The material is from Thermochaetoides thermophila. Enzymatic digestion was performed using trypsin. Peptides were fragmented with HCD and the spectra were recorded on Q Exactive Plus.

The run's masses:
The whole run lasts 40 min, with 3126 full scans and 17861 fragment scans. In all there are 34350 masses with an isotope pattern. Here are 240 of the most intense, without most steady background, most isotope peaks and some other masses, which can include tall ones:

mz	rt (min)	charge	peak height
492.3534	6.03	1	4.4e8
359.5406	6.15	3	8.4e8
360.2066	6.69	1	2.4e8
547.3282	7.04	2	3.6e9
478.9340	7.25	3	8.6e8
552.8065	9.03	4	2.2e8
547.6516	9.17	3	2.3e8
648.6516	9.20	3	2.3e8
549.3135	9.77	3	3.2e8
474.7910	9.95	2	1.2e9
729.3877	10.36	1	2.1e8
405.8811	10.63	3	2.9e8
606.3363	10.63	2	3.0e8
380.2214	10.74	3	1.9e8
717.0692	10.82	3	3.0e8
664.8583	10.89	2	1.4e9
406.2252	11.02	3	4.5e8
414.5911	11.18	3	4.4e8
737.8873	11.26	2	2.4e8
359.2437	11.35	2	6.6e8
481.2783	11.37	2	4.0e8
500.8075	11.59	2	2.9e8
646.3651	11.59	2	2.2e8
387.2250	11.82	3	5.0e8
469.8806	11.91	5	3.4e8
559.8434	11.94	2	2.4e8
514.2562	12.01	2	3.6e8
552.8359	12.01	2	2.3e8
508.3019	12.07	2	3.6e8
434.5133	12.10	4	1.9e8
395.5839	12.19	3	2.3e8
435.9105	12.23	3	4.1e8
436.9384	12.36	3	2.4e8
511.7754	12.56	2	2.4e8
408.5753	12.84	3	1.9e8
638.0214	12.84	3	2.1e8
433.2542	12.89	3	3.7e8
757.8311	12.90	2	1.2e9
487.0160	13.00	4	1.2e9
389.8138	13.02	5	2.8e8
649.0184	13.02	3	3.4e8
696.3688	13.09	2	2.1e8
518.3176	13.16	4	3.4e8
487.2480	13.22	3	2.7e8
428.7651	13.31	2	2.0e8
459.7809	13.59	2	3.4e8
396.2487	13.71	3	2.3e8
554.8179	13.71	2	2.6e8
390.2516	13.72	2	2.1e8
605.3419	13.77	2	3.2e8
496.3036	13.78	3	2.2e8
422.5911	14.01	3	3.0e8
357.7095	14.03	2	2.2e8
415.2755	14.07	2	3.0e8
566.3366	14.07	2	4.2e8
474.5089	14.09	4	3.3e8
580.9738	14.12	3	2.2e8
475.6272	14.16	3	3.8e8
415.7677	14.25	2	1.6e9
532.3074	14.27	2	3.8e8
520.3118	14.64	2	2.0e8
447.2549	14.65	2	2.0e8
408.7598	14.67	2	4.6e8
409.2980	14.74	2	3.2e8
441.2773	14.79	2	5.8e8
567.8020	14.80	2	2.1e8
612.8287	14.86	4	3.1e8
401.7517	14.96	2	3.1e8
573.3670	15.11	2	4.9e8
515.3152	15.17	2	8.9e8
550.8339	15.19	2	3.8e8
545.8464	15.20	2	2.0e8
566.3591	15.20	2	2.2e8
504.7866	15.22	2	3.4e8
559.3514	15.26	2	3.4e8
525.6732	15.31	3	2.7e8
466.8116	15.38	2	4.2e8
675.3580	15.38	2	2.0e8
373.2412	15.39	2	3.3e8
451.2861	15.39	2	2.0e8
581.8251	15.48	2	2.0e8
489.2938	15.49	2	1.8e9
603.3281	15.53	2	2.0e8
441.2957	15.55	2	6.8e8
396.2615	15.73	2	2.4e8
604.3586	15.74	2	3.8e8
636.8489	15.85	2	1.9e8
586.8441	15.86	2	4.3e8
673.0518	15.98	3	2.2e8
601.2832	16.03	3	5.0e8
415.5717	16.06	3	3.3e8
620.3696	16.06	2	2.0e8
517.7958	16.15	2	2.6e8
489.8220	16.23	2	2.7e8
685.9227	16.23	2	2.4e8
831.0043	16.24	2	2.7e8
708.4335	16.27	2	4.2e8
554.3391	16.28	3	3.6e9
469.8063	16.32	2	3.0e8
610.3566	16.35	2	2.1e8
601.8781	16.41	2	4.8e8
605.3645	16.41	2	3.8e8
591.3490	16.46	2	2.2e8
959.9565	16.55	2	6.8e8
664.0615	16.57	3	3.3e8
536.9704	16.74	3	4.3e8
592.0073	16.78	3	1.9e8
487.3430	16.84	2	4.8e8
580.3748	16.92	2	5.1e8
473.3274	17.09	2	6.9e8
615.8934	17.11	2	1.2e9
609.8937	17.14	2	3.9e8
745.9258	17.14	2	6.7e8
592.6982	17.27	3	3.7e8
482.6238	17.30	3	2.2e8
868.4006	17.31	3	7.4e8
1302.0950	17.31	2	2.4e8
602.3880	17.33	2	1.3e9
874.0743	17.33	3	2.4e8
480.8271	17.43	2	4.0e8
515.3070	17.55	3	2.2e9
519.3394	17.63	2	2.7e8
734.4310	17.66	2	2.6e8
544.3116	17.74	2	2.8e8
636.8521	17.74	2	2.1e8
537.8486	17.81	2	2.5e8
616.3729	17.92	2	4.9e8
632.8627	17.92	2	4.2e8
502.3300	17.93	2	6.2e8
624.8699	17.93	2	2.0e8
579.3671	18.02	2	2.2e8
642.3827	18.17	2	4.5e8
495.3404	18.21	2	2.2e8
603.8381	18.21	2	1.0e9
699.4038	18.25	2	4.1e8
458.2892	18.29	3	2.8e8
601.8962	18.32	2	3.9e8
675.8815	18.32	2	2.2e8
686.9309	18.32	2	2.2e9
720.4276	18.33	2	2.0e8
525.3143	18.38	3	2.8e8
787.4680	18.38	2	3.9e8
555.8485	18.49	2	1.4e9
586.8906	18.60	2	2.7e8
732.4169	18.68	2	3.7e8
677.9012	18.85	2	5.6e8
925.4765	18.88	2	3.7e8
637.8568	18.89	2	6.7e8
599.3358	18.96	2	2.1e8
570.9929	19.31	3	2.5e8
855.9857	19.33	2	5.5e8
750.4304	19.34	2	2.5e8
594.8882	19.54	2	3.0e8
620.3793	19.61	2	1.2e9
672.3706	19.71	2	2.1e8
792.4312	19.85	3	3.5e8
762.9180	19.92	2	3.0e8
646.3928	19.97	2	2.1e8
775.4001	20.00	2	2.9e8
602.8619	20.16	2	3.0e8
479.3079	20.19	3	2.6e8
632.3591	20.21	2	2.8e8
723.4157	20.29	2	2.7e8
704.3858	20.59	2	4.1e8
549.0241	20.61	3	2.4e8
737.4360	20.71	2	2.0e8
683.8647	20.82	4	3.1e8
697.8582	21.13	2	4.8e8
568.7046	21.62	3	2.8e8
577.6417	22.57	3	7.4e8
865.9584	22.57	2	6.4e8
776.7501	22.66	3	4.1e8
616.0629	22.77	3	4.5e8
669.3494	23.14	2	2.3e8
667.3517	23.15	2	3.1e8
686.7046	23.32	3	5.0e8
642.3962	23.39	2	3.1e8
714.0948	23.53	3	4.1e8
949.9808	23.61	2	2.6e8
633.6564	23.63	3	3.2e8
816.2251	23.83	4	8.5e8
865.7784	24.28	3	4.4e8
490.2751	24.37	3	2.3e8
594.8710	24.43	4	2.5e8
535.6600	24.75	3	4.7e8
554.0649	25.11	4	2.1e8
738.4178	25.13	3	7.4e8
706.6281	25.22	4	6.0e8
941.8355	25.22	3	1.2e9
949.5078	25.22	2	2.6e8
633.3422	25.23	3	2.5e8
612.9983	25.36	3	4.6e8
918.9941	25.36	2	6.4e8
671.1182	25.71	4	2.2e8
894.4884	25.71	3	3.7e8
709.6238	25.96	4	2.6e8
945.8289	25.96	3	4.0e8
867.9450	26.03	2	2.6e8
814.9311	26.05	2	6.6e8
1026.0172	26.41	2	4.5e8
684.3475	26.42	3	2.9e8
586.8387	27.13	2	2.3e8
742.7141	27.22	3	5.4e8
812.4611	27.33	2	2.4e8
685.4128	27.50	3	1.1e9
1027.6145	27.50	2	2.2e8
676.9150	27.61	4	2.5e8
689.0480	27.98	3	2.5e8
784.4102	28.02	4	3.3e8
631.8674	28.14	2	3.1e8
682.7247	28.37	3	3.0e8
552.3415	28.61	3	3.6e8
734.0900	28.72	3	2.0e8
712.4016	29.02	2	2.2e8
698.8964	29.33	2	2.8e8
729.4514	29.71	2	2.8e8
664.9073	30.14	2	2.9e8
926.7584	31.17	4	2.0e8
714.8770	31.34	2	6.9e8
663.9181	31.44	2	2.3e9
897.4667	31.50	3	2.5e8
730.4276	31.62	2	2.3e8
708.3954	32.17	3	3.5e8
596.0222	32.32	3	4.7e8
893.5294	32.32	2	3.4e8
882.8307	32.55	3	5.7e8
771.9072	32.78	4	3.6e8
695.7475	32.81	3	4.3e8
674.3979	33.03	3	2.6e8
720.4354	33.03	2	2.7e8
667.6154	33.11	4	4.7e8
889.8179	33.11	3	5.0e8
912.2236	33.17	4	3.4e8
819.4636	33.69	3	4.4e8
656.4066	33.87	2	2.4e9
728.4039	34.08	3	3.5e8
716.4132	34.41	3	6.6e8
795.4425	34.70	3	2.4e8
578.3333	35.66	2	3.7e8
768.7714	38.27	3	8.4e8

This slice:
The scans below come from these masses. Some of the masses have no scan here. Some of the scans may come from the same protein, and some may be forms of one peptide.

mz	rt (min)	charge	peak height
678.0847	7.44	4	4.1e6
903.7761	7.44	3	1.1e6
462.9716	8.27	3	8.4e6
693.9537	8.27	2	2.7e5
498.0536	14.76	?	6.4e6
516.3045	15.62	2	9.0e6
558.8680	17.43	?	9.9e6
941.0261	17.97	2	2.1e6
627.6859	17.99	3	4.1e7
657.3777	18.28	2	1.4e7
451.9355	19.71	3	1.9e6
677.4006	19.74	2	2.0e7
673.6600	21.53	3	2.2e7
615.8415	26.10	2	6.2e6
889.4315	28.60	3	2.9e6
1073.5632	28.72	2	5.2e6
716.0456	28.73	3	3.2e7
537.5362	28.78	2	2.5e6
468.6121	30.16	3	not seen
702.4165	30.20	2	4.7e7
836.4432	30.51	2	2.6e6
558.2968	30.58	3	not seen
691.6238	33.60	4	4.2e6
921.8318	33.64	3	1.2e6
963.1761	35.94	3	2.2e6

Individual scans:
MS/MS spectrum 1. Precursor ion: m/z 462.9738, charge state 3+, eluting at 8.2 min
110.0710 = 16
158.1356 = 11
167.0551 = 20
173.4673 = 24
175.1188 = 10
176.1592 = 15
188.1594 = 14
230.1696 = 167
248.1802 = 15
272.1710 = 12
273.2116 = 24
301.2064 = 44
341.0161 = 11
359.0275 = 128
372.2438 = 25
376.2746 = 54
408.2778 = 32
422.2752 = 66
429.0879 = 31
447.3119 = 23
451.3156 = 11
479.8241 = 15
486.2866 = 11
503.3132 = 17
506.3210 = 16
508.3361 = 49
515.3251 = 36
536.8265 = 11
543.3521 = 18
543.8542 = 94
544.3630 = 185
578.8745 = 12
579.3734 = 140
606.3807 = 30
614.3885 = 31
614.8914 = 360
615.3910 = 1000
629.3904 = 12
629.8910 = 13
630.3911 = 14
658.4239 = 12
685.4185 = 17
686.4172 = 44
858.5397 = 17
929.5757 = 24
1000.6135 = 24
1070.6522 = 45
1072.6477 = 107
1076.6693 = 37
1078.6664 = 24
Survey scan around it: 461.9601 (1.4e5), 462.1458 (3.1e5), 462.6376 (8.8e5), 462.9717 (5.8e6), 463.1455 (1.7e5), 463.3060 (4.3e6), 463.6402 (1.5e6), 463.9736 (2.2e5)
Candidate: (tmt)-AAGGK(tmt)PAK(tmt)
Probability correct: 99%
Source protein: RRM domain-containing protein (CTHT_0034440, G0S6C7, Chaetomium thermophilum)
Matched peaks: [(230.1696, "cleaved tag"), (273.2116, "a1"), (301.2064, "b1"), (372.2438, "b2"), (376.2746, "y1"), (422.2752, "b5^2+"), (447.3119, "y2"), (451.3156, "y4^2+"), (479.8241, "y5^2+"), (486.2866, "b4"), (506.3210, "b7^2+"), (508.3361, "y6^2+"), (543.8542, "y7^2+"), (544.3630, "y3")]

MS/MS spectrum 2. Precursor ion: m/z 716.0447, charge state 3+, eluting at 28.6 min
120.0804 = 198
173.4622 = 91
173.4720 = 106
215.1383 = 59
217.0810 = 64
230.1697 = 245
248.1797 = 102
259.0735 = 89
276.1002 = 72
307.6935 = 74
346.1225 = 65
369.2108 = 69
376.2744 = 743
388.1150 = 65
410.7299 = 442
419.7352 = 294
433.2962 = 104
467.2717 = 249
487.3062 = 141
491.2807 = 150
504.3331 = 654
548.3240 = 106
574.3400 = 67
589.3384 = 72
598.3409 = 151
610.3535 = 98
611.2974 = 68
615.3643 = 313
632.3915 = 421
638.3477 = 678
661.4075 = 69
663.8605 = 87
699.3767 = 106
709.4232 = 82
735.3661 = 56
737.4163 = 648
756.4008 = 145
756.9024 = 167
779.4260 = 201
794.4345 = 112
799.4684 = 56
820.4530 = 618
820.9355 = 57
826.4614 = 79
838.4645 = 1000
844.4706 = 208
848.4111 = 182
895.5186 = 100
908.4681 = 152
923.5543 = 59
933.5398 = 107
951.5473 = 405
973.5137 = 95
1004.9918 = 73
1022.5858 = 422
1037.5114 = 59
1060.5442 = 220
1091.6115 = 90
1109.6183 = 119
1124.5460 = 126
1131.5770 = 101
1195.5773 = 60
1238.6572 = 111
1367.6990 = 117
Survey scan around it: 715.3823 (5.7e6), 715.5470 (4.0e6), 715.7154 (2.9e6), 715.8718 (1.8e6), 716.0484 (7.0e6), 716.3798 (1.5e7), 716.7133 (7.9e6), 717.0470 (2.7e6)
Candidate: (tmt)-GFGFVTLASEEM(ox)QQK(tmt)
Probability correct: 99%
Source protein: RRM domain-containing protein (CTHT_0034440, G0S6C7, Chaetomium thermophilum)
Matched peaks: [(120.0804, "imm(F)"), (215.1383, "int. TL"), (217.0810, "int. SE"), (230.1697, "cleaved tag"), (276.1002, "int. M(ox)Q"), (346.1225, "int. SEE"), (376.2744, "y1"), (487.3062, "y2-NH3"), (491.2807, "b3"), (504.3331, "y2"), (610.3535, "a4"), (615.3643, "y3-NH3"), (632.3915, "y3"), (638.3477, "b4"), (709.4232, "a5"), (737.4163, "b5"), (779.4260, "y4"), (820.4530, "b6-H2O"), (838.4645, "b6"), (844.4706, "y5-CH4SO"), (908.4681, "y5"), (923.5543, "a7"), (933.5398, "b7-H2O"), (951.5473, "b7"), (973.5137, "y6-CH4SO"), (1022.5858, "b8"), (1037.5114, "y6"), (1060.5442, "y7-CH4SO"), (1091.6115, "b9-H2O"), (1109.6183, "b9"), (1124.5460, "y7"), (1131.5770, "y8-CH4SO"), (1195.5773, "y8"), (1238.6572, "b10"), (1367.6990, "b11")]

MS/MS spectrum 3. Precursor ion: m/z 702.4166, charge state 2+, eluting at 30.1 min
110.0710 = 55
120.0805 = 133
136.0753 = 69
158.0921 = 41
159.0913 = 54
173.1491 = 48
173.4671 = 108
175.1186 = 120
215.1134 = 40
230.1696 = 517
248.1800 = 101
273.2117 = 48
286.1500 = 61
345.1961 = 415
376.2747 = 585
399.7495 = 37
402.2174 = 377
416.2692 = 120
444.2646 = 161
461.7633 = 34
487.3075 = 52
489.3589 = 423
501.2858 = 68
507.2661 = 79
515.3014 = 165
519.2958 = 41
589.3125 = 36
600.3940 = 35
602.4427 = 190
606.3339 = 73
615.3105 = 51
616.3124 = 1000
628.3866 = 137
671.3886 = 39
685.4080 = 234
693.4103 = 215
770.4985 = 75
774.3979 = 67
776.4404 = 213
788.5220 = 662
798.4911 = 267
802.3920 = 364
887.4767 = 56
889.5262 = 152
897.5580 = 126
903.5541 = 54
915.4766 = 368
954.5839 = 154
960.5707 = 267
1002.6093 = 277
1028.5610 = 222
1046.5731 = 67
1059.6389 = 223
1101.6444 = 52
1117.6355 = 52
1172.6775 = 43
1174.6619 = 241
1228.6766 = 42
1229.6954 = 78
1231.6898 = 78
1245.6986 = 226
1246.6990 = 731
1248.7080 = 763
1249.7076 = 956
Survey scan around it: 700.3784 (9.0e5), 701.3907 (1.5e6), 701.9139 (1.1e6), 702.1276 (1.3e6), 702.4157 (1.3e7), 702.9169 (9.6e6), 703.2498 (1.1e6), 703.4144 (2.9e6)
Candidate: (tmt)-GDIIGIVGFAGR
Probability correct: 90%
Source protein: Probable lysine--tRNA ligase, cytoplasmic (CTHT_0044380, G0S934, Chaetomium thermophilum)
Matched peaks: [(120.0805, "imm(F)"), (158.0921, "y1-NH3"), (175.1186, "y1"), (215.1134, "y2-NH3"), (230.1696, "cleaved tag"), (286.1500, "y3-NH3"), (402.2174, "b2"), (487.3075, "a3"), (507.2661, "y5"), (515.3014, "b3"), (589.3125, "y6-NH3"), (600.3940, "a4"), (606.3339, "y6"), (628.3866, "b4"), (685.4080, "b5"), (693.4103, "precursor-H2O^2+"), (770.4985, "a6"), (776.4404, "y8"), (798.4911, "b6"), (889.5262, "y9"), (897.5580, "b7"), (954.5839, "b8"), (1002.6093, "y10"), (1101.6444, "b9"), (1117.6355, "y11"), (1172.6775, "b10"), (1229.6954, "b11")]

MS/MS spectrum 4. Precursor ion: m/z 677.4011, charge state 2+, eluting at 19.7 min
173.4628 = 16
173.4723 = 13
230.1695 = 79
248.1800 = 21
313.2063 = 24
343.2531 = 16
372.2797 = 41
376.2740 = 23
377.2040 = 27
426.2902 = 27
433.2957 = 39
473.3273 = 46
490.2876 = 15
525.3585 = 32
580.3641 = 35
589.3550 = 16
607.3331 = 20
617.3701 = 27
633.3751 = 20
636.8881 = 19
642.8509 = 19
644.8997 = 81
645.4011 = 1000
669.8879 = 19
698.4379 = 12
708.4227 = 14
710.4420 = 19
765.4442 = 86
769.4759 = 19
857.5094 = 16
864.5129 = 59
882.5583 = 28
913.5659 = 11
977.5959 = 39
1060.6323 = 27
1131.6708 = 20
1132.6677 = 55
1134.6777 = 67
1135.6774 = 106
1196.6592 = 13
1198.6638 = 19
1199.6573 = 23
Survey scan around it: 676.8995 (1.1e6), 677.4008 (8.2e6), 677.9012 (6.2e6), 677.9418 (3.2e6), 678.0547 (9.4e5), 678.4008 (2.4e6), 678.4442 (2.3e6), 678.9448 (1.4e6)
Candidate: (tmt)-M(ox)IVGQFGK(tmt)
Probability correct: 99%
Source protein: Probable lysine--tRNA ligase, cytoplasmic (CTHT_0044380, G0S934, Chaetomium thermophilum)
Matched peaks: [(230.1695, "cleaved tag"), (376.2740, "y1"), (377.2040, "b1"), (426.2902, "b2-CH4SO"), (433.2957, "y2"), (490.2876, "b2"), (525.3585, "b3-CH4SO"), (580.3641, "y3"), (589.3550, "b3"), (645.4011, "precursor-CH4SO^2+"), (708.4227, "y4"), (710.4420, "b5-CH4SO"), (765.4442, "y5"), (857.5094, "b6-CH4SO"), (864.5129, "y6"), (977.5959, "y7")]
Probably co-isolated: (tmt)-LVQQALPK(tmt), 2+, precursor 677.94. Ions: y2 473.3273, b4 698.4379, b5 769.4759, b6 882.5583, y6 913.5659

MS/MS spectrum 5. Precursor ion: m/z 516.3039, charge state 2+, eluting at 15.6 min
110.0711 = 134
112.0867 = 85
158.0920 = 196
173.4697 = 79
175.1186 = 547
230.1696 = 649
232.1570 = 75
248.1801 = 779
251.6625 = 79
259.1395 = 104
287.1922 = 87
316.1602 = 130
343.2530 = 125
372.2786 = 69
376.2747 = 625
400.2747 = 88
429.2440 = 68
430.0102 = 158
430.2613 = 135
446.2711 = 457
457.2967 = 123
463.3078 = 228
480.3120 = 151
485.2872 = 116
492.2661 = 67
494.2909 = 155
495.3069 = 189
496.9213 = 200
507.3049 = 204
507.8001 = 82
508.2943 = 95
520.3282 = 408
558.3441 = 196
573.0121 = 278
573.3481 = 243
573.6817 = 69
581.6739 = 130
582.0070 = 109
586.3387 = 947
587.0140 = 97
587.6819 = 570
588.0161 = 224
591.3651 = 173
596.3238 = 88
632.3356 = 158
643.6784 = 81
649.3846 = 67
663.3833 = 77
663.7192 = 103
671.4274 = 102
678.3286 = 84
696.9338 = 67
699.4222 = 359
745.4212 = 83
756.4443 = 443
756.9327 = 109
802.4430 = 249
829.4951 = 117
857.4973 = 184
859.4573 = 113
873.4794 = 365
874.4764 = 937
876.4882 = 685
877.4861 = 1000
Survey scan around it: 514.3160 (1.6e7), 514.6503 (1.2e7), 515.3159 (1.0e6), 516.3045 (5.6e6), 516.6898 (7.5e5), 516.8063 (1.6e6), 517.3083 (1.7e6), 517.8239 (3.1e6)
Candidate: (tmt)-GLGELGTR
Probability correct: 99%
Source protein: Multifunctional tryptophan biosynthesis protein (CTHT_0070860, G0SFH6, Chaetomium thermophilum)
Matched peaks: [(112.0867, "imm(R-NH3)"), (158.0920, "y1-NH3"), (175.1186, "y1"), (230.1696, "cleaved tag"), (259.1395, "y2-NH3"), (287.1922, "b1"), (316.1602, "y3-NH3"), (372.2786, "a2"), (400.2747, "b2"), (429.2440, "y4-NH3"), (446.2711, "y4"), (457.2967, "b3"), (507.3049, "precursor-H2O^2+"), (558.3441, "a4"), (586.3387, "b4"), (632.3356, "y6"), (671.4274, "a5"), (699.4222, "b5"), (745.4212, "y7"), (756.4443, "b6"), (829.4951, "a7"), (857.4973, "b7")]

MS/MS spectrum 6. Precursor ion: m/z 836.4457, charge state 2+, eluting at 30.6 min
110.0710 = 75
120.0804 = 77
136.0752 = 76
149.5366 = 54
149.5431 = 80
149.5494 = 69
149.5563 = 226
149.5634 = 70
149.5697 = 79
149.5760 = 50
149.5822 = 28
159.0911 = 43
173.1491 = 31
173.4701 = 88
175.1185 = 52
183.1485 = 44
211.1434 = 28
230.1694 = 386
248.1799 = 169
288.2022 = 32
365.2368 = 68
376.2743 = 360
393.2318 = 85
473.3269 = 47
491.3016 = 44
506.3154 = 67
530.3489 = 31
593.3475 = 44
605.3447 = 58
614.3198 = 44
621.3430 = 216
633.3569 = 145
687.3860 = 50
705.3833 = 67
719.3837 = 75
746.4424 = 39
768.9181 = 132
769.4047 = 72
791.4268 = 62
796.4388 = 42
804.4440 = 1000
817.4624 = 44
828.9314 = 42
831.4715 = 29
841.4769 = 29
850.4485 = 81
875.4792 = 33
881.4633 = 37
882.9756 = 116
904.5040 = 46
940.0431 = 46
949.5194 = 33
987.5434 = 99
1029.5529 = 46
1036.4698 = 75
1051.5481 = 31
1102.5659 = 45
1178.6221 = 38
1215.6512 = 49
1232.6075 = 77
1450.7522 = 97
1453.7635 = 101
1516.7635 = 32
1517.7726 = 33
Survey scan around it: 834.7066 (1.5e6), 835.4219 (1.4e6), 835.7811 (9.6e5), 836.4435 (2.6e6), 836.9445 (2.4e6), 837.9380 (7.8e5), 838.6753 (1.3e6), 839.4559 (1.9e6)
Candidate: (tmt)-YLDM(ox)LWNDK(tmt)
Probability correct: 99%
Source protein: Probable lysine--tRNA ligase, cytoplasmic (CTHT_0044380, G0S934, Chaetomium thermophilum)
Matched peaks: [(136.0752, "imm(Y)"), (159.0911, "imm(W)"), (230.1694, "cleaved tag"), (365.2368, "a1"), (376.2743, "y1"), (393.2318, "b1"), (491.3016, "y2"), (506.3154, "b2"), (593.3475, "a3"), (605.3447, "y3"), (621.3430, "b3"), (791.4268, "y4"), (804.4440, "precursor-CH4SO^2+"), (817.4624, "b5-CH4SO"), (881.4633, "b5"), (904.5040, "y5"), (987.5434, "y6-CH4SO"), (1051.5481, "y6"), (1102.5659, "y7-CH4SO"), (1215.6512, "y8-CH4SO"), (1232.6075, "b8-CH4SO")]

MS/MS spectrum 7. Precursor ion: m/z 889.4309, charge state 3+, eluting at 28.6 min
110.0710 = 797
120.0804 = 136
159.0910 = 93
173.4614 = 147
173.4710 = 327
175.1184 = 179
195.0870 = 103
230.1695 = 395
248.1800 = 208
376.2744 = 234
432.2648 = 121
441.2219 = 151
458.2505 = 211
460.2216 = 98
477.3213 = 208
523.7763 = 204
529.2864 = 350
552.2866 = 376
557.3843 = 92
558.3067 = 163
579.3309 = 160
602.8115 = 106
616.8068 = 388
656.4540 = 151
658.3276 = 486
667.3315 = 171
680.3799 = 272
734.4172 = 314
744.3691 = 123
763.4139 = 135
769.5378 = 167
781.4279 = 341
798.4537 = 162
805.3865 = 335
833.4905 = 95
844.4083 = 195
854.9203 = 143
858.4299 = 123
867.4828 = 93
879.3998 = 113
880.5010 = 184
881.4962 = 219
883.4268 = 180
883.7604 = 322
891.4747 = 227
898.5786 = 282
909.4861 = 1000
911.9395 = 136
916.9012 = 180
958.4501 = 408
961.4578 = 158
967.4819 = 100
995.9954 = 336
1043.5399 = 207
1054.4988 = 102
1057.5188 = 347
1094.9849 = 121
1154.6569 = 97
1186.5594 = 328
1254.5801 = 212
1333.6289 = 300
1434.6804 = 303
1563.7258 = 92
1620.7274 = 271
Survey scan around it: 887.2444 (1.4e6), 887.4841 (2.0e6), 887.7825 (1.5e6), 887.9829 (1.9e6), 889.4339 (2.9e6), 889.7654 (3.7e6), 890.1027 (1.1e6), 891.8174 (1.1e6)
Candidate: (tmt)-TTFTTQHGETFEVNWEAPWR
Probability correct: 99%
Source protein: Probable lysine--tRNA ligase, cytoplasmic (CTHT_0044380, G0S934, Chaetomium thermophilum)
Matched peaks: [(110.0710, "imm(H)"), (120.0804, "imm(F)"), (159.0910, "imm(W)"), (175.1184, "y1"), (195.0870, "int. HG"), (230.1695, "cleaved tag"), (432.2648, "b2"), (441.2219, "y3-NH3"), (458.2505, "y3"), (523.7763, "b7^2+"), (529.2864, "y4"), (552.2866, "b8^2+"), (579.3309, "b3"), (616.8068, "b9^2+"), (658.3276, "y5"), (667.3315, "b10^2+"), (680.3799, "b4"), (763.4139, "b5-H2O"), (781.4279, "b5"), (805.3865, "b12^2+"), (844.4083, "y6"), (854.9203, "b13^2+"), (879.3998, "y14^2+"), (881.4962, "a6"), (883.4268, "precursor-H2O^3+"), (883.7604, "precursor-NH3^3+"), (891.4747, "b6-H2O"), (909.4861, "b6"), (911.9395, "b14^2+"), (958.4501, "y7"), (1057.5188, "y8"), (1186.5594, "y9"), (1333.6289, "y10"), (1434.6804, "y11"), (1563.7258, "y12"), (1620.7274, "y13")]

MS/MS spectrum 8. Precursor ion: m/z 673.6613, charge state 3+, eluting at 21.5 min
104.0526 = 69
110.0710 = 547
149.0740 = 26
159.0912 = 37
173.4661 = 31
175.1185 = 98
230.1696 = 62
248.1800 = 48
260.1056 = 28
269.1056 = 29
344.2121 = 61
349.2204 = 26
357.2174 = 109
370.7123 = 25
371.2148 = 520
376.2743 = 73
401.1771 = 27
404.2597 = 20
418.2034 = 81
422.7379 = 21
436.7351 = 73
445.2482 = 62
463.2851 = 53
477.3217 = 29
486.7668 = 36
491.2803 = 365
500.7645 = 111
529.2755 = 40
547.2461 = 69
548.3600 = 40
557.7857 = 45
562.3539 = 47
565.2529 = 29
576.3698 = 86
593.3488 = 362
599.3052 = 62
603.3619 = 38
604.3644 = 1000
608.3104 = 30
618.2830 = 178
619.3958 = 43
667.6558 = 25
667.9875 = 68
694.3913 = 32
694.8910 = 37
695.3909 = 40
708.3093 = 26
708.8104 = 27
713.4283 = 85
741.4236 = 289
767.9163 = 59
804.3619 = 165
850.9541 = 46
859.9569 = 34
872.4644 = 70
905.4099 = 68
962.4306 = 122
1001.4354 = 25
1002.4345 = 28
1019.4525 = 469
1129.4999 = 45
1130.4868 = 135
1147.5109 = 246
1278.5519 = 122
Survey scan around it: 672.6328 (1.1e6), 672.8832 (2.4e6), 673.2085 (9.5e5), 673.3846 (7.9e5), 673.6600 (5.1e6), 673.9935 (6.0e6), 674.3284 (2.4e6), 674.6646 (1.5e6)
Candidate: (tmt)-NFLHMQGGTWAENER
Probability correct: 99%
Source protein: Multifunctional tryptophan biosynthesis protein (CTHT_0070860, G0SFH6, Chaetomium thermophilum)
Matched peaks: [(104.0526, "imm(M)"), (110.0710, "imm(H)"), (159.0912, "imm(W)"), (175.1185, "y1"), (230.1696, "cleaved tag"), (260.1056, "int. MQ"), (269.1056, "int. HM"), (344.2121, "b1"), (371.2148, "b4^2+"), (401.1771, "y3-NH3"), (418.2034, "y3"), (436.7351, "b5^2+"), (463.2851, "a2"), (491.2803, "b2"), (500.7645, "b6^2+"), (529.2755, "b7^2+"), (547.2461, "y4"), (557.7857, "b8^2+"), (565.2529, "y10-H2O^2+"), (576.3698, "a3"), (599.3052, "b9-H2O^2+"), (604.3644, "b3"), (608.3104, "b9^2+"), (618.2830, "y5"), (667.6558, "precursor-H2O^3+"), (667.9875, "precursor-NH3^3+"), (708.3093, "y12^2+"), (708.8104, "y12^2+ isotope"), (713.4283, "a4"), (741.4236, "b4"), (804.3619, "y6"), (872.4644, "b5"), (905.4099, "y7"), (962.4306, "y8"), (1001.4354, "y9-H2O"), (1002.4345, "y9-NH3"), (1019.4525, "y9"), (1129.4999, "y10-H2O"), (1130.4868, "y10-NH3"), (1147.5109, "y10"), (1278.5519, "y11")]

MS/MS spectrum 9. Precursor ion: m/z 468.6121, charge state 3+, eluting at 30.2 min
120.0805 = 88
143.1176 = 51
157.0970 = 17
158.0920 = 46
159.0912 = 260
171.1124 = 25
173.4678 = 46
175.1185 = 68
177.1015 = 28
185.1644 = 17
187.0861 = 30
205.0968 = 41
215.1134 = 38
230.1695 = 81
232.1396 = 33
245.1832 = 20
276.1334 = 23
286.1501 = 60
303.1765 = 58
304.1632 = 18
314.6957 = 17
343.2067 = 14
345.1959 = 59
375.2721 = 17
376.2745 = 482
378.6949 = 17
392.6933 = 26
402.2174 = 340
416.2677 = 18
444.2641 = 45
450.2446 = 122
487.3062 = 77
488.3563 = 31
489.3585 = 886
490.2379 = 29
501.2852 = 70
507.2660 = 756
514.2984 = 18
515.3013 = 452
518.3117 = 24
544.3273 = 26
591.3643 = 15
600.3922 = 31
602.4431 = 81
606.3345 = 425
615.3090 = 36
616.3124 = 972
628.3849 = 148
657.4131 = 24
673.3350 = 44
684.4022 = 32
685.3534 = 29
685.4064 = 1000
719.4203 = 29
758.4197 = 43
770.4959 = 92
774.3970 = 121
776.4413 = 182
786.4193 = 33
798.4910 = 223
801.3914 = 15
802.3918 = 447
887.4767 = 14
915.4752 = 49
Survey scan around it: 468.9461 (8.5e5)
Same neutral mass as scan 3, at another charge and at about the same time. The peaks in common include scan 3's b3, b4, b5, b6, y1, y5, y6 and y8.
Candidate: (tmt)-GDIIGIVGFAGR
Probability correct: 99%
Source protein: Probable lysine--tRNA ligase, cytoplasmic (CTHT_0044380, G0S934, Chaetomium thermophilum)
Matched peaks: [(120.0805, "imm(F)"), (143.1176, "int. IG-CO"), (157.0970, "int. VG"), (158.0920, "y1-NH3"), (171.1124, "int. IG"), (175.1185, "y1"), (177.1015, "int. GF-CO"), (205.0968, "int. GF"), (215.1134, "y2-NH3"), (230.1695, "cleaved tag"), (232.1396, "y2"), (276.1334, "int. GFA"), (286.1501, "y3-NH3"), (303.1765, "y3"), (304.1632, "int. VGF"), (402.2174, "b2"), (450.2446, "y4"), (487.3062, "a3"), (490.2379, "y5-NH3"), (507.2660, "y5"), (515.3013, "b3"), (600.3922, "a4"), (606.3345, "y6"), (628.3849, "b4"), (657.4131, "a5"), (685.4064, "b5"), (719.4203, "y7"), (770.4959, "a6"), (776.4413, "y8"), (798.4910, "b6")]

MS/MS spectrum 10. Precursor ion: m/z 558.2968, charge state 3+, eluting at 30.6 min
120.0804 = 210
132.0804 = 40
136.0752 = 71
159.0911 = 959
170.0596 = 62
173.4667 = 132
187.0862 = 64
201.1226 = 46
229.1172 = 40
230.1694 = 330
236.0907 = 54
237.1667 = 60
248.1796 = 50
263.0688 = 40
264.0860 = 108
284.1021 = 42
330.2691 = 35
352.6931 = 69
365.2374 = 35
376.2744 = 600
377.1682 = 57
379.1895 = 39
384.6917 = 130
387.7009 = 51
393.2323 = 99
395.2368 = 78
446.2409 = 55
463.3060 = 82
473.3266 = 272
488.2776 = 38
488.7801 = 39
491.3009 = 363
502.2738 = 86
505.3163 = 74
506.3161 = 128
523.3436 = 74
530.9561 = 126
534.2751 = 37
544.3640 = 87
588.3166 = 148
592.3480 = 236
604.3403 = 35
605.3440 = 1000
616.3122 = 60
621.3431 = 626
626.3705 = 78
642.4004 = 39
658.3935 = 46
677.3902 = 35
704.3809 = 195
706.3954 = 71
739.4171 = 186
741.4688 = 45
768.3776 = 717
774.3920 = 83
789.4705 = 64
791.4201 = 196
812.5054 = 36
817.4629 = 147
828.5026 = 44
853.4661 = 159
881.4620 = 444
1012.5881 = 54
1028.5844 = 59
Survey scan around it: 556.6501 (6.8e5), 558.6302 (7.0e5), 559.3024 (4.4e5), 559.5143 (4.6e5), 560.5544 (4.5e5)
Candidate: (tmt)-YLDM(ox)LWNDK(tmt) at M+1
Probability correct: 99%
Source protein: Probable lysine--tRNA ligase, cytoplasmic (CTHT_0044380, G0S934, Chaetomium thermophilum)
Matched peaks: [(136.0752, "imm(Y)"), (159.0911, "imm(W)"), (201.1226, "int. LD-CO"), (229.1172, "int. LD"), (230.1694, "cleaved tag"), (263.0688, "int. DM(ox)"), (365.2374, "a1"), (376.2744, "y1"), (387.7009, "y4-NH3^2+"), (393.2323, "b1"), (491.3009, "y2"), (506.3161, "b2"), (588.3166, "y3-NH3"), (605.3440, "y3"), (621.3431, "b3"), (704.3809, "b4-CH4SO"), (768.3776, "b4"), (774.3920, "y4-NH3"), (791.4201, "y4"), (817.4629, "b5-CH4SO"), (853.4661, "a5"), (881.4620, "b5")]

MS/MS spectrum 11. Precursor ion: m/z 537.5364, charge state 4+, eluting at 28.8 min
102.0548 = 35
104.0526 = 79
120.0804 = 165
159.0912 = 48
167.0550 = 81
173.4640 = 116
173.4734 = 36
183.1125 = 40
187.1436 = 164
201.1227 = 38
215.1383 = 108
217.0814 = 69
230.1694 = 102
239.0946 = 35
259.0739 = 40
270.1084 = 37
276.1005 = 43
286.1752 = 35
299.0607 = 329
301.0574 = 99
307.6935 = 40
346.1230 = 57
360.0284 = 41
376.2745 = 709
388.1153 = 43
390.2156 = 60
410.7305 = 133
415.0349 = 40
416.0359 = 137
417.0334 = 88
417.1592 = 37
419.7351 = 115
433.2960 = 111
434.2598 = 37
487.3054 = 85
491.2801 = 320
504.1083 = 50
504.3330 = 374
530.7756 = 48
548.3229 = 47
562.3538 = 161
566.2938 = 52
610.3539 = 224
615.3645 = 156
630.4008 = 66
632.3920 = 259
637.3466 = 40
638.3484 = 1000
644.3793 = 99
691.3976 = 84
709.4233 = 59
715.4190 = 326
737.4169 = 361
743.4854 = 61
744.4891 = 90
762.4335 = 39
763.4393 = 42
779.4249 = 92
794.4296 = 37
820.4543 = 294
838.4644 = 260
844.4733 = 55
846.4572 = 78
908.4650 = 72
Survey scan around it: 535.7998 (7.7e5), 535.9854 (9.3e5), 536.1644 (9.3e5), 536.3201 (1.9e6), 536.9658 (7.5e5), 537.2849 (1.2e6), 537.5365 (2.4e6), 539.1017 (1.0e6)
Candidate: (tmt)-GFGFVTLASEEM(ox)QQK(tmt) at M+1
Probability correct: 99%
Source protein: RRM domain-containing protein (CTHT_0034440, G0S6C7, Chaetomium thermophilum)
Matched peaks: [(102.0548, "imm(E)"), (104.0526, "imm(M)"), (120.0804, "imm(F)"), (183.1125, "int. VT-H2O"), (187.1436, "int. TL-CO"), (201.1227, "int. VT"), (215.1383, "int. TL"), (217.0814, "int. SE"), (230.1694, "cleaved tag"), (276.1005, "int. M(ox)Q"), (286.1752, "int. TLA"), (346.1230, "int. SEE"), (376.2745, "y1"), (390.2156, "y4^2+"), (417.1592, "int. ASEE"), (434.2598, "b2"), (487.3054, "y2-NH3"), (491.2801, "b3"), (504.3330, "y2"), (610.3539, "a4"), (615.3645, "y3-NH3"), (632.3920, "y3"), (638.3484, "b4"), (709.4233, "a5"), (737.4169, "b5"), (779.4249, "y4"), (820.4543, "b6-H2O"), (838.4644, "b6"), (844.4733, "y5-CH4SO"), (908.4650, "y5")]

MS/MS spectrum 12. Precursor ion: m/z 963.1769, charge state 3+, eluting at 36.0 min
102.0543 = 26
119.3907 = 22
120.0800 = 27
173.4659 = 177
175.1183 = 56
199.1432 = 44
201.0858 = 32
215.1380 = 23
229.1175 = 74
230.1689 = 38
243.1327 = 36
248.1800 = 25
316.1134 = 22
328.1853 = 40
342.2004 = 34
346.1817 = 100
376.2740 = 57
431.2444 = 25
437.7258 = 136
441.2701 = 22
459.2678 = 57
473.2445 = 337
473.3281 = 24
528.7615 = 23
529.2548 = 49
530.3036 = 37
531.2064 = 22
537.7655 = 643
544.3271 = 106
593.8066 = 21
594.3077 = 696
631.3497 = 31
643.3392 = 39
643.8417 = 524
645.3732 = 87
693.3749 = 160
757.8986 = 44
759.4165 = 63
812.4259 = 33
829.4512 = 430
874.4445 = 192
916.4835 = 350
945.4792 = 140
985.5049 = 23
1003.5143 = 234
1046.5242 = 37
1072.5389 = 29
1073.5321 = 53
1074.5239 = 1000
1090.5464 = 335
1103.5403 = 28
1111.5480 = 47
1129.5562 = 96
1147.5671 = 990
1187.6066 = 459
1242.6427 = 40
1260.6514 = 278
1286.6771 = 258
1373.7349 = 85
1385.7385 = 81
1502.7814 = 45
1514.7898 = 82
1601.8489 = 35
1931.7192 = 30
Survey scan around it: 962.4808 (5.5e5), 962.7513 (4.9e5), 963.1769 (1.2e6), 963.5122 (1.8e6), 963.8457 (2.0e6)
Candidate: (tmt)-SNITNDAELVVEILGSSSPTTALGNR
Probability correct: 99%
Source protein: Putative RNA binding protein (CTHT_0014730, G0S1T3, Chaetomium thermophilum)
Matched peaks: [(102.0543, "imm(E)"), (175.1183, "y1"), (199.1432, "int. VV"), (201.0858, "int. AE"), (215.1380, "int. IT"), (229.1175, "int. VE"), (230.1689, "cleaved tag"), (243.1327, "int. EL"), (316.1134, "int. DAE"), (328.1853, "int. VVE"), (342.2004, "int. ELV"), (346.1817, "y3"), (431.2444, "b2"), (441.2701, "int. ELVV"), (459.2678, "y4"), (530.3036, "y5"), (544.3271, "b3"), (631.3497, "y6"), (645.3732, "b4"), (759.4165, "b5"), (812.4259, "y8-NH3"), (829.4512, "y8"), (874.4445, "b6"), (916.4835, "y9"), (945.4792, "b7"), (985.5049, "y10-H2O"), (1003.5143, "y10"), (1046.5242, "a8"), (1072.5389, "y11-H2O"), (1074.5239, "b8"), (1090.5464, "y11"), (1129.5562, "y12-H2O"), (1147.5671, "y12"), (1187.6066, "b9"), (1242.6427, "y13-H2O"), (1260.6514, "y13"), (1286.6771, "b10"), (1373.7349, "y14"), (1385.7385, "b11"), (1502.7814, "y15"), (1514.7898, "b12"), (1601.8489, "y16")]

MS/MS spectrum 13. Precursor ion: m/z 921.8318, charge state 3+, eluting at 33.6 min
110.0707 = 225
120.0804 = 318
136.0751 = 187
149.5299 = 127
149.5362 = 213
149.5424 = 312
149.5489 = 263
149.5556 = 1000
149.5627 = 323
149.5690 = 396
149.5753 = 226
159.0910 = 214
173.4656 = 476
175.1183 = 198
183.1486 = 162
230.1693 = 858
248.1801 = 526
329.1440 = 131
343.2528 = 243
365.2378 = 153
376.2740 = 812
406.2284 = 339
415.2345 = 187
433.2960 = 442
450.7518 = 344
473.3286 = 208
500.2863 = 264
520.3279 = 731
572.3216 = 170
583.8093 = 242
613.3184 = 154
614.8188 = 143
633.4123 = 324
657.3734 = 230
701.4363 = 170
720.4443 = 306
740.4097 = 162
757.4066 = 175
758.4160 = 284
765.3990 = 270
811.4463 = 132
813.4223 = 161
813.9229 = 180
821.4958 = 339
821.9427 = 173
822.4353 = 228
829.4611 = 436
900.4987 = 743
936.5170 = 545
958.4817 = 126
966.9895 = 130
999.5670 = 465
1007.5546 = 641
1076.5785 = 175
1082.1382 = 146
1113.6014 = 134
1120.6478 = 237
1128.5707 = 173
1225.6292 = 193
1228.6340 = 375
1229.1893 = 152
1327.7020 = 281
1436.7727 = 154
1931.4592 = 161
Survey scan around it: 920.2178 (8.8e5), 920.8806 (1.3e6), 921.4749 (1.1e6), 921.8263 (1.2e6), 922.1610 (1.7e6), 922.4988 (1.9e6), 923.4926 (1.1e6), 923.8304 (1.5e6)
Candidate: (tmt)-VADAATAAVNDVTNTLAN(deam)TSISGK(tmt)
Probability correct: 99%
Source protein: RRM domain-containing protein (CTHT_0034440, G0S6C7, Chaetomium thermophilum)
Matched peaks: [(230.1693, "cleaved tag"), (329.1440, "int. VND"), (376.2740, "y1"), (433.2960, "y2"), (520.3279, "y3"), (633.4123, "y4"), (657.3734, "b5"), (720.4443, "y5"), (740.4097, "b6-H2O"), (758.4160, "b6"), (811.4463, "b7-H2O"), (821.4958, "y6"), (829.4611, "b7"), (900.4987, "b8"), (936.5170, "y7"), (999.5670, "b9"), (1007.5546, "y8"), (1113.6014, "b10"), (1120.6478, "y9"), (1228.6340, "b11"), (1327.7020, "b12"), (1436.7727, "y12")]

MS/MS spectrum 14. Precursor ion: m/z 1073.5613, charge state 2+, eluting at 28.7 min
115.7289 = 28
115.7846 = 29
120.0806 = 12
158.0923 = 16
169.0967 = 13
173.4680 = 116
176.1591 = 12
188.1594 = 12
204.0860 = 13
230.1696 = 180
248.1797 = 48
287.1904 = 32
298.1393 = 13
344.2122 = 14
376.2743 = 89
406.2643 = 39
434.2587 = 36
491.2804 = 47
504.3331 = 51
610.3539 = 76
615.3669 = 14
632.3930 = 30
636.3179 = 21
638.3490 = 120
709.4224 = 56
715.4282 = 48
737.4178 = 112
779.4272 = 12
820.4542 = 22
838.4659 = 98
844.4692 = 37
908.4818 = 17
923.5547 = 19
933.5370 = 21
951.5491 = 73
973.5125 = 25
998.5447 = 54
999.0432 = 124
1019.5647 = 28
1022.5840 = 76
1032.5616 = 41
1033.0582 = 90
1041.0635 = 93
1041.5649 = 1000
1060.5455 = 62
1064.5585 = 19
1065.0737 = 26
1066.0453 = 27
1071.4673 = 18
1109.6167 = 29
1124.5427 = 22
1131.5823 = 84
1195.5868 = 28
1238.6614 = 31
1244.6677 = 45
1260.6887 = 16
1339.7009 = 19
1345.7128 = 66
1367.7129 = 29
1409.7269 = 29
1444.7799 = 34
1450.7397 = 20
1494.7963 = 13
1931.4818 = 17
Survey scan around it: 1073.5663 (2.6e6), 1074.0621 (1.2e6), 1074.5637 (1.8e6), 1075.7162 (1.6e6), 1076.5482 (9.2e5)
The same neutral mass as scan 2, at another charge and at about the same time. Recurring here: that scan's b10, b11, y1, y2, y3, y4, y7 and y8.
Candidate: (tmt)-GFGFVTLASEEM(ox)QQK(tmt)
Probability correct: 99%
Source protein: RRM domain-containing protein (CTHT_0034440, G0S6C7, Chaetomium thermophilum)
Matched peaks: [(120.0806, "imm(F)"), (230.1696, "cleaved tag"), (287.1904, "b1"), (376.2743, "y1"), (406.2643, "a2"), (434.2587, "b2"), (491.2804, "b3"), (504.3331, "y2"), (610.3539, "a4"), (615.3669, "y3-NH3"), (632.3930, "y3"), (638.3490, "b4"), (709.4224, "a5"), (715.4282, "y4-CH4SO"), (737.4178, "b5"), (779.4272, "y4"), (820.4542, "b6-H2O"), (838.4659, "b6"), (844.4692, "y5-CH4SO"), (923.5547, "a7"), (933.5370, "b7-H2O"), (951.5491, "b7"), (973.5125, "y6-CH4SO"), (1022.5840, "b8"), (1041.5649, "precursor-CH4SO^2+"), (1060.5455, "y7-CH4SO"), (1064.5585, "precursor-H2O^2+"), (1109.6167, "b9"), (1124.5427, "y7"), (1131.5823, "y8-CH4SO"), (1195.5868, "y8"), (1238.6614, "b10"), (1244.6677, "y9-CH4SO"), (1339.7009, "a11"), (1345.7128, "y10-CH4SO"), (1367.7129, "b11"), (1444.7799, "y11-CH4SO"), (1450.7397, "b12-CH4SO")]

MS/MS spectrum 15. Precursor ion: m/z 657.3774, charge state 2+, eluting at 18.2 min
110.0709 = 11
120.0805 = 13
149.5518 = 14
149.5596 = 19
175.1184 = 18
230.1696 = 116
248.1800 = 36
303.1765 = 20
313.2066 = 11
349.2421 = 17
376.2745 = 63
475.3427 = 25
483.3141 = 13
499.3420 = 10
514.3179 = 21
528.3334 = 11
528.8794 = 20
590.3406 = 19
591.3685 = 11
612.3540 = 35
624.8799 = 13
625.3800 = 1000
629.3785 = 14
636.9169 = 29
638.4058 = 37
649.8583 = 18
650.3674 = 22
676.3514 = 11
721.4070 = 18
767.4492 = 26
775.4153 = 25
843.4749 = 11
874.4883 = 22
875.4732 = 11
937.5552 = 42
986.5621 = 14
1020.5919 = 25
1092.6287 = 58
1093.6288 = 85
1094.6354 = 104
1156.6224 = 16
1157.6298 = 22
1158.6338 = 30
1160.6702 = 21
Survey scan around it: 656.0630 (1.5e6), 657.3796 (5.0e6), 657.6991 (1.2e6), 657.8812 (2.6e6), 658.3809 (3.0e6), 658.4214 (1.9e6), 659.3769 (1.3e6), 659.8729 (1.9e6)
Candidate: (tmt)-M(ox)GLEYVK(tmt)
Probability correct: 90%
Source protein: Glycogen [starch] synthase (CTHT_0028430, G0S7Q3, Chaetomium thermophilum)
Matched peaks: [(230.1696, "cleaved tag"), (376.2745, "y1"), (475.3427, "y2"), (483.3141, "b3-CH4SO"), (612.3540, "b4-CH4SO"), (625.3800, "precursor-CH4SO^2+"), (638.4058, "y3"), (676.3514, "b4"), (767.4492, "y4"), (775.4153, "b5-CH4SO"), (874.4883, "b6-CH4SO"), (937.5552, "y6")]

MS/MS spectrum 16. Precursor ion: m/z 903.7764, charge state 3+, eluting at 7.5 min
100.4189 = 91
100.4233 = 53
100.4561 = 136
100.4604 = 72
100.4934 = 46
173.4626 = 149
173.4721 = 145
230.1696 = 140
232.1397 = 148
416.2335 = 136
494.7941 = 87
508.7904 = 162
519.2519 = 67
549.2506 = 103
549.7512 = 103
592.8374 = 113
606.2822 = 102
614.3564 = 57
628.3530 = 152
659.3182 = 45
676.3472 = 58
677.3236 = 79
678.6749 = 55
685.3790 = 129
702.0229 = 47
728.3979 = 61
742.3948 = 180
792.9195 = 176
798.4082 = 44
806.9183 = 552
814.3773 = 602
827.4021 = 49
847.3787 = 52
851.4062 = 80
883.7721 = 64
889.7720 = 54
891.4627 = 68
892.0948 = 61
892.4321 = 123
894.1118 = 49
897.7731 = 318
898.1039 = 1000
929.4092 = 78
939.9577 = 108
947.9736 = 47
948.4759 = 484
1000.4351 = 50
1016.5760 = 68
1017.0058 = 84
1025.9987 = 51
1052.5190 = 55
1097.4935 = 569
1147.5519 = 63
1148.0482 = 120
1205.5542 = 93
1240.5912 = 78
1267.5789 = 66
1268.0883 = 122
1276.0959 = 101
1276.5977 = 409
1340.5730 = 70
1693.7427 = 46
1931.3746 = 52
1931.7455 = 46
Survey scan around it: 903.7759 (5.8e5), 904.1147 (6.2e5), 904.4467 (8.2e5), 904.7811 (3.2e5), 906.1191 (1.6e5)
Candidate: (tmt)-ADENK(tmt)PAANNEPADHASASEGR
Probability correct: 99%
Source protein: RRM domain-containing protein (CTHT_0034440, G0S6C7, Chaetomium thermophilum)
Matched peaks: [(230.1696, "cleaved tag"), (232.1397, "y2"), (416.2335, "b2"), (508.7904, "b5^2+"), (519.2519, "y5"), (549.2506, "y11^2+"), (549.7512, "y11^2+ isotope"), (592.8374, "b7^2+"), (606.2822, "y6"), (628.3530, "b8^2+"), (659.3182, "b4"), (677.3236, "y7"), (685.3790, "b9^2+"), (742.3948, "b10^2+"), (798.4082, "b11-NH3^2+"), (806.9183, "b11^2+"), (814.3773, "y8"), (847.3787, "y17^2+"), (897.7731, "precursor-H2O^3+"), (898.1039, "precursor-NH3^3+"), (929.4092, "y9"), (939.9577, "b14-NH3^2+"), (948.4759, "b14^2+"), (1000.4351, "y10"), (1016.5760, "b5"), (1017.0058, "b15^2+"), (1025.9987, "y18^2+"), (1052.5190, "b16^2+"), (1097.4935, "y11"), (1147.5519, "y20^2+"), (1148.0482, "y20^2+ isotope"), (1340.5730, "y13"), (1693.7427, "y17")]

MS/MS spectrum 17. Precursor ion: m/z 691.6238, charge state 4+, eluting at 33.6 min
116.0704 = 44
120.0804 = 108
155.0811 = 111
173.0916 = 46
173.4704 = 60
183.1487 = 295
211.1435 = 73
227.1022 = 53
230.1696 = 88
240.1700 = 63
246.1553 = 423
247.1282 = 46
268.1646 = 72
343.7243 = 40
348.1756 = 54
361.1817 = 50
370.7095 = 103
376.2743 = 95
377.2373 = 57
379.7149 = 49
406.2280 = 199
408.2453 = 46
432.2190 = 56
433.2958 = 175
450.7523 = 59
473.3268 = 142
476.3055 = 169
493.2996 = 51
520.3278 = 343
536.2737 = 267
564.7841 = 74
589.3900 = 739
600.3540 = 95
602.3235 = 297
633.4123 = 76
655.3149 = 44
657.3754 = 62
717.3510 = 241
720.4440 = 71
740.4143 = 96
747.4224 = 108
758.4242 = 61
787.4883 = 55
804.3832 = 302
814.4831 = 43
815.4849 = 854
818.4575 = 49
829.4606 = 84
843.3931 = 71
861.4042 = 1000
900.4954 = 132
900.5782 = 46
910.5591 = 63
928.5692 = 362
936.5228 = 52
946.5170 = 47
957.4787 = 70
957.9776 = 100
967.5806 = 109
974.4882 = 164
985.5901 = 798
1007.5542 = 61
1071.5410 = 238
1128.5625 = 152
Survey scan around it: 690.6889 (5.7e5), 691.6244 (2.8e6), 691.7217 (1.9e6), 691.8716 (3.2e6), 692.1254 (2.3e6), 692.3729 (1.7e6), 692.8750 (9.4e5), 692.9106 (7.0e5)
The same neutral mass as scan 13, in a different charge state and at about the same time. Recurring here: that scan's b8, y1, y2, y3, y4, y5, y7 and y8.
Candidate: (tmt)-VADAATAAVNDVTNTLAN(deam)TSISGK(tmt)
Probability correct: 85%
Source protein: RRM domain-containing protein (CTHT_0034440, G0S6C7, Chaetomium thermophilum)
Matched peaks: [(230.1696, "cleaved tag"), (376.2743, "y1"), (433.2958, "y2"), (520.3278, "y3"), (633.4123, "y4"), (657.3754, "b5"), (720.4440, "y5"), (740.4143, "b6-H2O"), (758.4242, "b6"), (829.4606, "b7"), (900.4954, "b8"), (936.5228, "y7"), (1007.5542, "y8")]

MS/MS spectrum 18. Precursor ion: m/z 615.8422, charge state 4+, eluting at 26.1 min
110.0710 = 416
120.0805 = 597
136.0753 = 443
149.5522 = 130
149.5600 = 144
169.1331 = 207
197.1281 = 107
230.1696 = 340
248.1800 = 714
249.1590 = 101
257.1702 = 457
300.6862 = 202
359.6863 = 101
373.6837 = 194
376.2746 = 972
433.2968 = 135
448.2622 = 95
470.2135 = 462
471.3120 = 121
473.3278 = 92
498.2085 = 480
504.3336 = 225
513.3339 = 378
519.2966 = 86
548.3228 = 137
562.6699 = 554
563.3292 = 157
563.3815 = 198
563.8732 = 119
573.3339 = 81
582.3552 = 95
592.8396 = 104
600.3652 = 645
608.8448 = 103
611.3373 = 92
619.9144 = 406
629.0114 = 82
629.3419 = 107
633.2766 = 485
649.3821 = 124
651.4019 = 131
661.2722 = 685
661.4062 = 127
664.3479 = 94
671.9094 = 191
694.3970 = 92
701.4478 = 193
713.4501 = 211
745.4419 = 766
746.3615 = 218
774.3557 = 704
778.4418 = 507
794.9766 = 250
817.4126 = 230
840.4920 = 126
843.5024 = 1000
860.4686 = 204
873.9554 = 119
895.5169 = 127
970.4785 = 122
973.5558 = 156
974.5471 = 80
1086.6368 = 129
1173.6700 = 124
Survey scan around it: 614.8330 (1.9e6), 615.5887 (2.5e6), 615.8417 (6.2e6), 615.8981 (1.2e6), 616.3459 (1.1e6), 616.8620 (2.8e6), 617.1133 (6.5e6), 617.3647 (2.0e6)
Candidate: no reliable match

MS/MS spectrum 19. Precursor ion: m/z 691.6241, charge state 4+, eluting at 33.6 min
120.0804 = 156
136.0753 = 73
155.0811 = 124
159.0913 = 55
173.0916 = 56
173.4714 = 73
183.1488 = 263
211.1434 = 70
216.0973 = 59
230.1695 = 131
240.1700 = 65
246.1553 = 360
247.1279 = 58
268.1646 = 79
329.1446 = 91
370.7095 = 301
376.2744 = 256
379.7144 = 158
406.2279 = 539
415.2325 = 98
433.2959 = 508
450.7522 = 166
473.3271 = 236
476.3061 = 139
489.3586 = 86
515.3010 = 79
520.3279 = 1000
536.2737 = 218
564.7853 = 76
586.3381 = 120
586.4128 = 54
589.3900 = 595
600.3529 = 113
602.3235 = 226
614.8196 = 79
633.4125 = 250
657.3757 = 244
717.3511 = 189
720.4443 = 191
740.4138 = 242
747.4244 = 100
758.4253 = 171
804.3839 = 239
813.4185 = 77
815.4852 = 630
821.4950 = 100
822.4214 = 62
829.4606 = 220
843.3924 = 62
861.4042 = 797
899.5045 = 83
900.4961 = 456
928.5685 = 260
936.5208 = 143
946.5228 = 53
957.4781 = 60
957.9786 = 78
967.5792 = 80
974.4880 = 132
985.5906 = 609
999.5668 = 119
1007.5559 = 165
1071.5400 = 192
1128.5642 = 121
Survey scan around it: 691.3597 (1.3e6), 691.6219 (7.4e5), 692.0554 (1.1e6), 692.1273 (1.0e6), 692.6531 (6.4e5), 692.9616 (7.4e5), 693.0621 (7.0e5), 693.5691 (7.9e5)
Same precursor as scan 17 and at about the same time. The peaks in common include scan 17's b8, y1, y2, y3, y4, y5, y7 and y8.
Candidate: (tmt)-VADAATAAVNDVTNTLAN(deam)TSISGK(tmt)
Probability correct: 99%
Source protein: RRM domain-containing protein (CTHT_0034440, G0S6C7, Chaetomium thermophilum)
Matched peaks: [(230.1695, "cleaved tag"), (329.1446, "int. VND"), (376.2744, "y1"), (433.2959, "y2"), (515.3010, "b3"), (520.3279, "y3"), (586.3381, "b4"), (633.4125, "y4"), (657.3757, "b5"), (720.4443, "y5"), (740.4138, "b6-H2O"), (758.4253, "b6"), (821.4950, "y6"), (829.4606, "b7"), (900.4961, "b8"), (936.5208, "y7"), (999.5668, "b9"), (1007.5559, "y8")]

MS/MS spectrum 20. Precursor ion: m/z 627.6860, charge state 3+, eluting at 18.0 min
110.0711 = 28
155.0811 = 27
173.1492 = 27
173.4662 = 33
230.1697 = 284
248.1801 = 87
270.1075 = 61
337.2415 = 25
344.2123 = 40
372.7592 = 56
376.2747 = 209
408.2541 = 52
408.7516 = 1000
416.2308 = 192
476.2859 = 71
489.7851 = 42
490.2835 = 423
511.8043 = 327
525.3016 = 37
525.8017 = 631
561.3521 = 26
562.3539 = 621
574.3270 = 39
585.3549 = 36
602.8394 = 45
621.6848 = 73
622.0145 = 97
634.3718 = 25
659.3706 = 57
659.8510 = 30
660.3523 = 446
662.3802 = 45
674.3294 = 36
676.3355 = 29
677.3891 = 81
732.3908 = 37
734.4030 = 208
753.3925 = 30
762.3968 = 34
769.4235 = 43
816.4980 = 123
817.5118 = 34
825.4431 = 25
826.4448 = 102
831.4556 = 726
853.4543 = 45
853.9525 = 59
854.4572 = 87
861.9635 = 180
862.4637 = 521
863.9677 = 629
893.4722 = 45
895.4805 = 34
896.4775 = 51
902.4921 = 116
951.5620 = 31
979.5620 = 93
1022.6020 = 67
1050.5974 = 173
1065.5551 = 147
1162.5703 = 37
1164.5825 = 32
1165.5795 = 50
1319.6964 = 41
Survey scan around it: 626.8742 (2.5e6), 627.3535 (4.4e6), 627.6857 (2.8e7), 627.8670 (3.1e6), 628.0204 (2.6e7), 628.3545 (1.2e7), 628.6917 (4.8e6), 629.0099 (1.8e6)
Candidate: (tmt)-NK(tmt)DYAPGDWK(tmt)
Probability correct: 99%
Source protein: Proteasome alpha-type subunits domain-containing protein (CTHT_0063920, G0SEJ0, Chaetomium thermophilum)
Matched peaks: [(155.0811, "int. PG"), (230.1697, "cleaved tag"), (270.1075, "int. PGD"), (344.2123, "b1"), (376.2747, "y1"), (408.7516, "b3^2+"), (416.2308, "y5^2+"), (490.2835, "b4^2+"), (525.8017, "b5^2+"), (562.3539, "y2"), (574.3270, "b6^2+"), (602.8394, "b7^2+"), (621.6848, "precursor-H2O^3+"), (622.0145, "precursor-NH3^3+"), (659.3706, "y3-H2O"), (660.3523, "b8^2+"), (734.4030, "y4"), (753.3925, "b9^2+"), (769.4235, "y9^2+"), (816.4980, "b3"), (831.4556, "y5"), (902.4921, "y6"), (951.5620, "a4"), (979.5620, "b4"), (1022.6020, "a5"), (1050.5974, "b5"), (1065.5551, "y7"), (1162.5703, "y8-H2O"), (1319.6964, "b8")]

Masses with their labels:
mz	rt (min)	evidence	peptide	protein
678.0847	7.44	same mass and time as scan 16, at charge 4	(tmt)-ADENK(tmt)PAANNEPADHASASEGR	RRM domain-containing protein (G0S6C7)
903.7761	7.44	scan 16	(tmt)-ADENK(tmt)PAANNEPADHASASEGR	RRM domain-containing protein (G0S6C7)
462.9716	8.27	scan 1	(tmt)-AAGGK(tmt)PAK(tmt)	RRM domain-containing protein (G0S6C7)
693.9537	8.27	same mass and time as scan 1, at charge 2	(tmt)-AAGGK(tmt)PAK(tmt)	RRM domain-containing protein (G0S6C7)
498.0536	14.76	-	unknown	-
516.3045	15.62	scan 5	(tmt)-GLGELGTR	Multifunctional tryptophan biosynthesis protein (G0SFH6)
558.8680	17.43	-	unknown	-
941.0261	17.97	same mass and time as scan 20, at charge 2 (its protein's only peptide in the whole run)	(tmt)-NK(tmt)DYAPGDWK(tmt)	Proteasome alpha-type subunits domain-containing protein (G0SEJ0) (rests on one peptide)
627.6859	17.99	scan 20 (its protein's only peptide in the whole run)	(tmt)-NK(tmt)DYAPGDWK(tmt)	Proteasome alpha-type subunits domain-containing protein (G0SEJ0) (rests on one peptide)
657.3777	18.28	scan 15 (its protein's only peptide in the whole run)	(tmt)-M(ox)GLEYVK(tmt)	Glycogen [starch] synthase (G0S7Q3) (rests on one peptide)
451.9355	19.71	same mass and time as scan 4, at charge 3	(tmt)-M(ox)IVGQFGK(tmt)	Probable lysine--tRNA ligase, cytoplasmic (G0S934)
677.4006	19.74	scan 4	(tmt)-M(ox)IVGQFGK(tmt)	Probable lysine--tRNA ligase, cytoplasmic (G0S934)
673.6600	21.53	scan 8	(tmt)-NFLHMQGGTWAENER	Multifunctional tryptophan biosynthesis protein (G0SFH6)
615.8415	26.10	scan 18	unknown	-
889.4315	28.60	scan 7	(tmt)-TTFTTQHGETFEVNWEAPWR	Probable lysine--tRNA ligase, cytoplasmic (G0S934)
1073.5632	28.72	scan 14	(tmt)-GFGFVTLASEEM(ox)QQK(tmt)	RRM domain-containing protein (G0S6C7)
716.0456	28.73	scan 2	(tmt)-GFGFVTLASEEM(ox)QQK(tmt)	RRM domain-containing protein (G0S6C7)
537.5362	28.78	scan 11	(tmt)-GFGFVTLASEEM(ox)QQK(tmt) at M+1	RRM domain-containing protein (G0S6C7)
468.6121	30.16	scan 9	(tmt)-GDIIGIVGFAGR	Probable lysine--tRNA ligase, cytoplasmic (G0S934)
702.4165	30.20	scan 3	(tmt)-GDIIGIVGFAGR	Probable lysine--tRNA ligase, cytoplasmic (G0S934)
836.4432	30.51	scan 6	(tmt)-YLDM(ox)LWNDK(tmt)	Probable lysine--tRNA ligase, cytoplasmic (G0S934)
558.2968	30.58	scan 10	(tmt)-YLDM(ox)LWNDK(tmt) at M+1	Probable lysine--tRNA ligase, cytoplasmic (G0S934)
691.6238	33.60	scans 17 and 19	(tmt)-VADAATAAVNDVTNTLAN(deam)TSISGK(tmt)	RRM domain-containing protein (G0S6C7)
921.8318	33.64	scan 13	(tmt)-VADAATAAVNDVTNTLAN(deam)TSISGK(tmt)	RRM domain-containing protein (G0S6C7)
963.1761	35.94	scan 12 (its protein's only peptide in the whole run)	(tmt)-SNITNDAELVVEILGSSSPTTALGNR	Putative RNA binding protein (G0S1T3) (rests on one peptide)

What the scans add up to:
- Scans 1, 2, 11, 13, 14, 16, 17 and 19: 4 peptides of RRM domain-containing protein (CTHT_0034440, G0S6C7, Chaetomium thermophilum). These scans cover residues 8-53, 174-181 and 296-310 of its 369 residues.
- Scans 3, 4, 6, 7, 9 and 10: 4 peptides of Probable lysine--tRNA ligase, cytoplasmic (CTHT_0044380, G0S934, Chaetomium thermophilum). These scans cover residues 189-200, 250-258, 326-333 and 390-409 of its 656 residues.
- Scans 5 and 8: 2 peptides of Multifunctional tryptophan biosynthesis protein (CTHT_0070860, G0SFH6, Chaetomium thermophilum). These scans cover residues 211-225 and 736-743 of its 775 residues.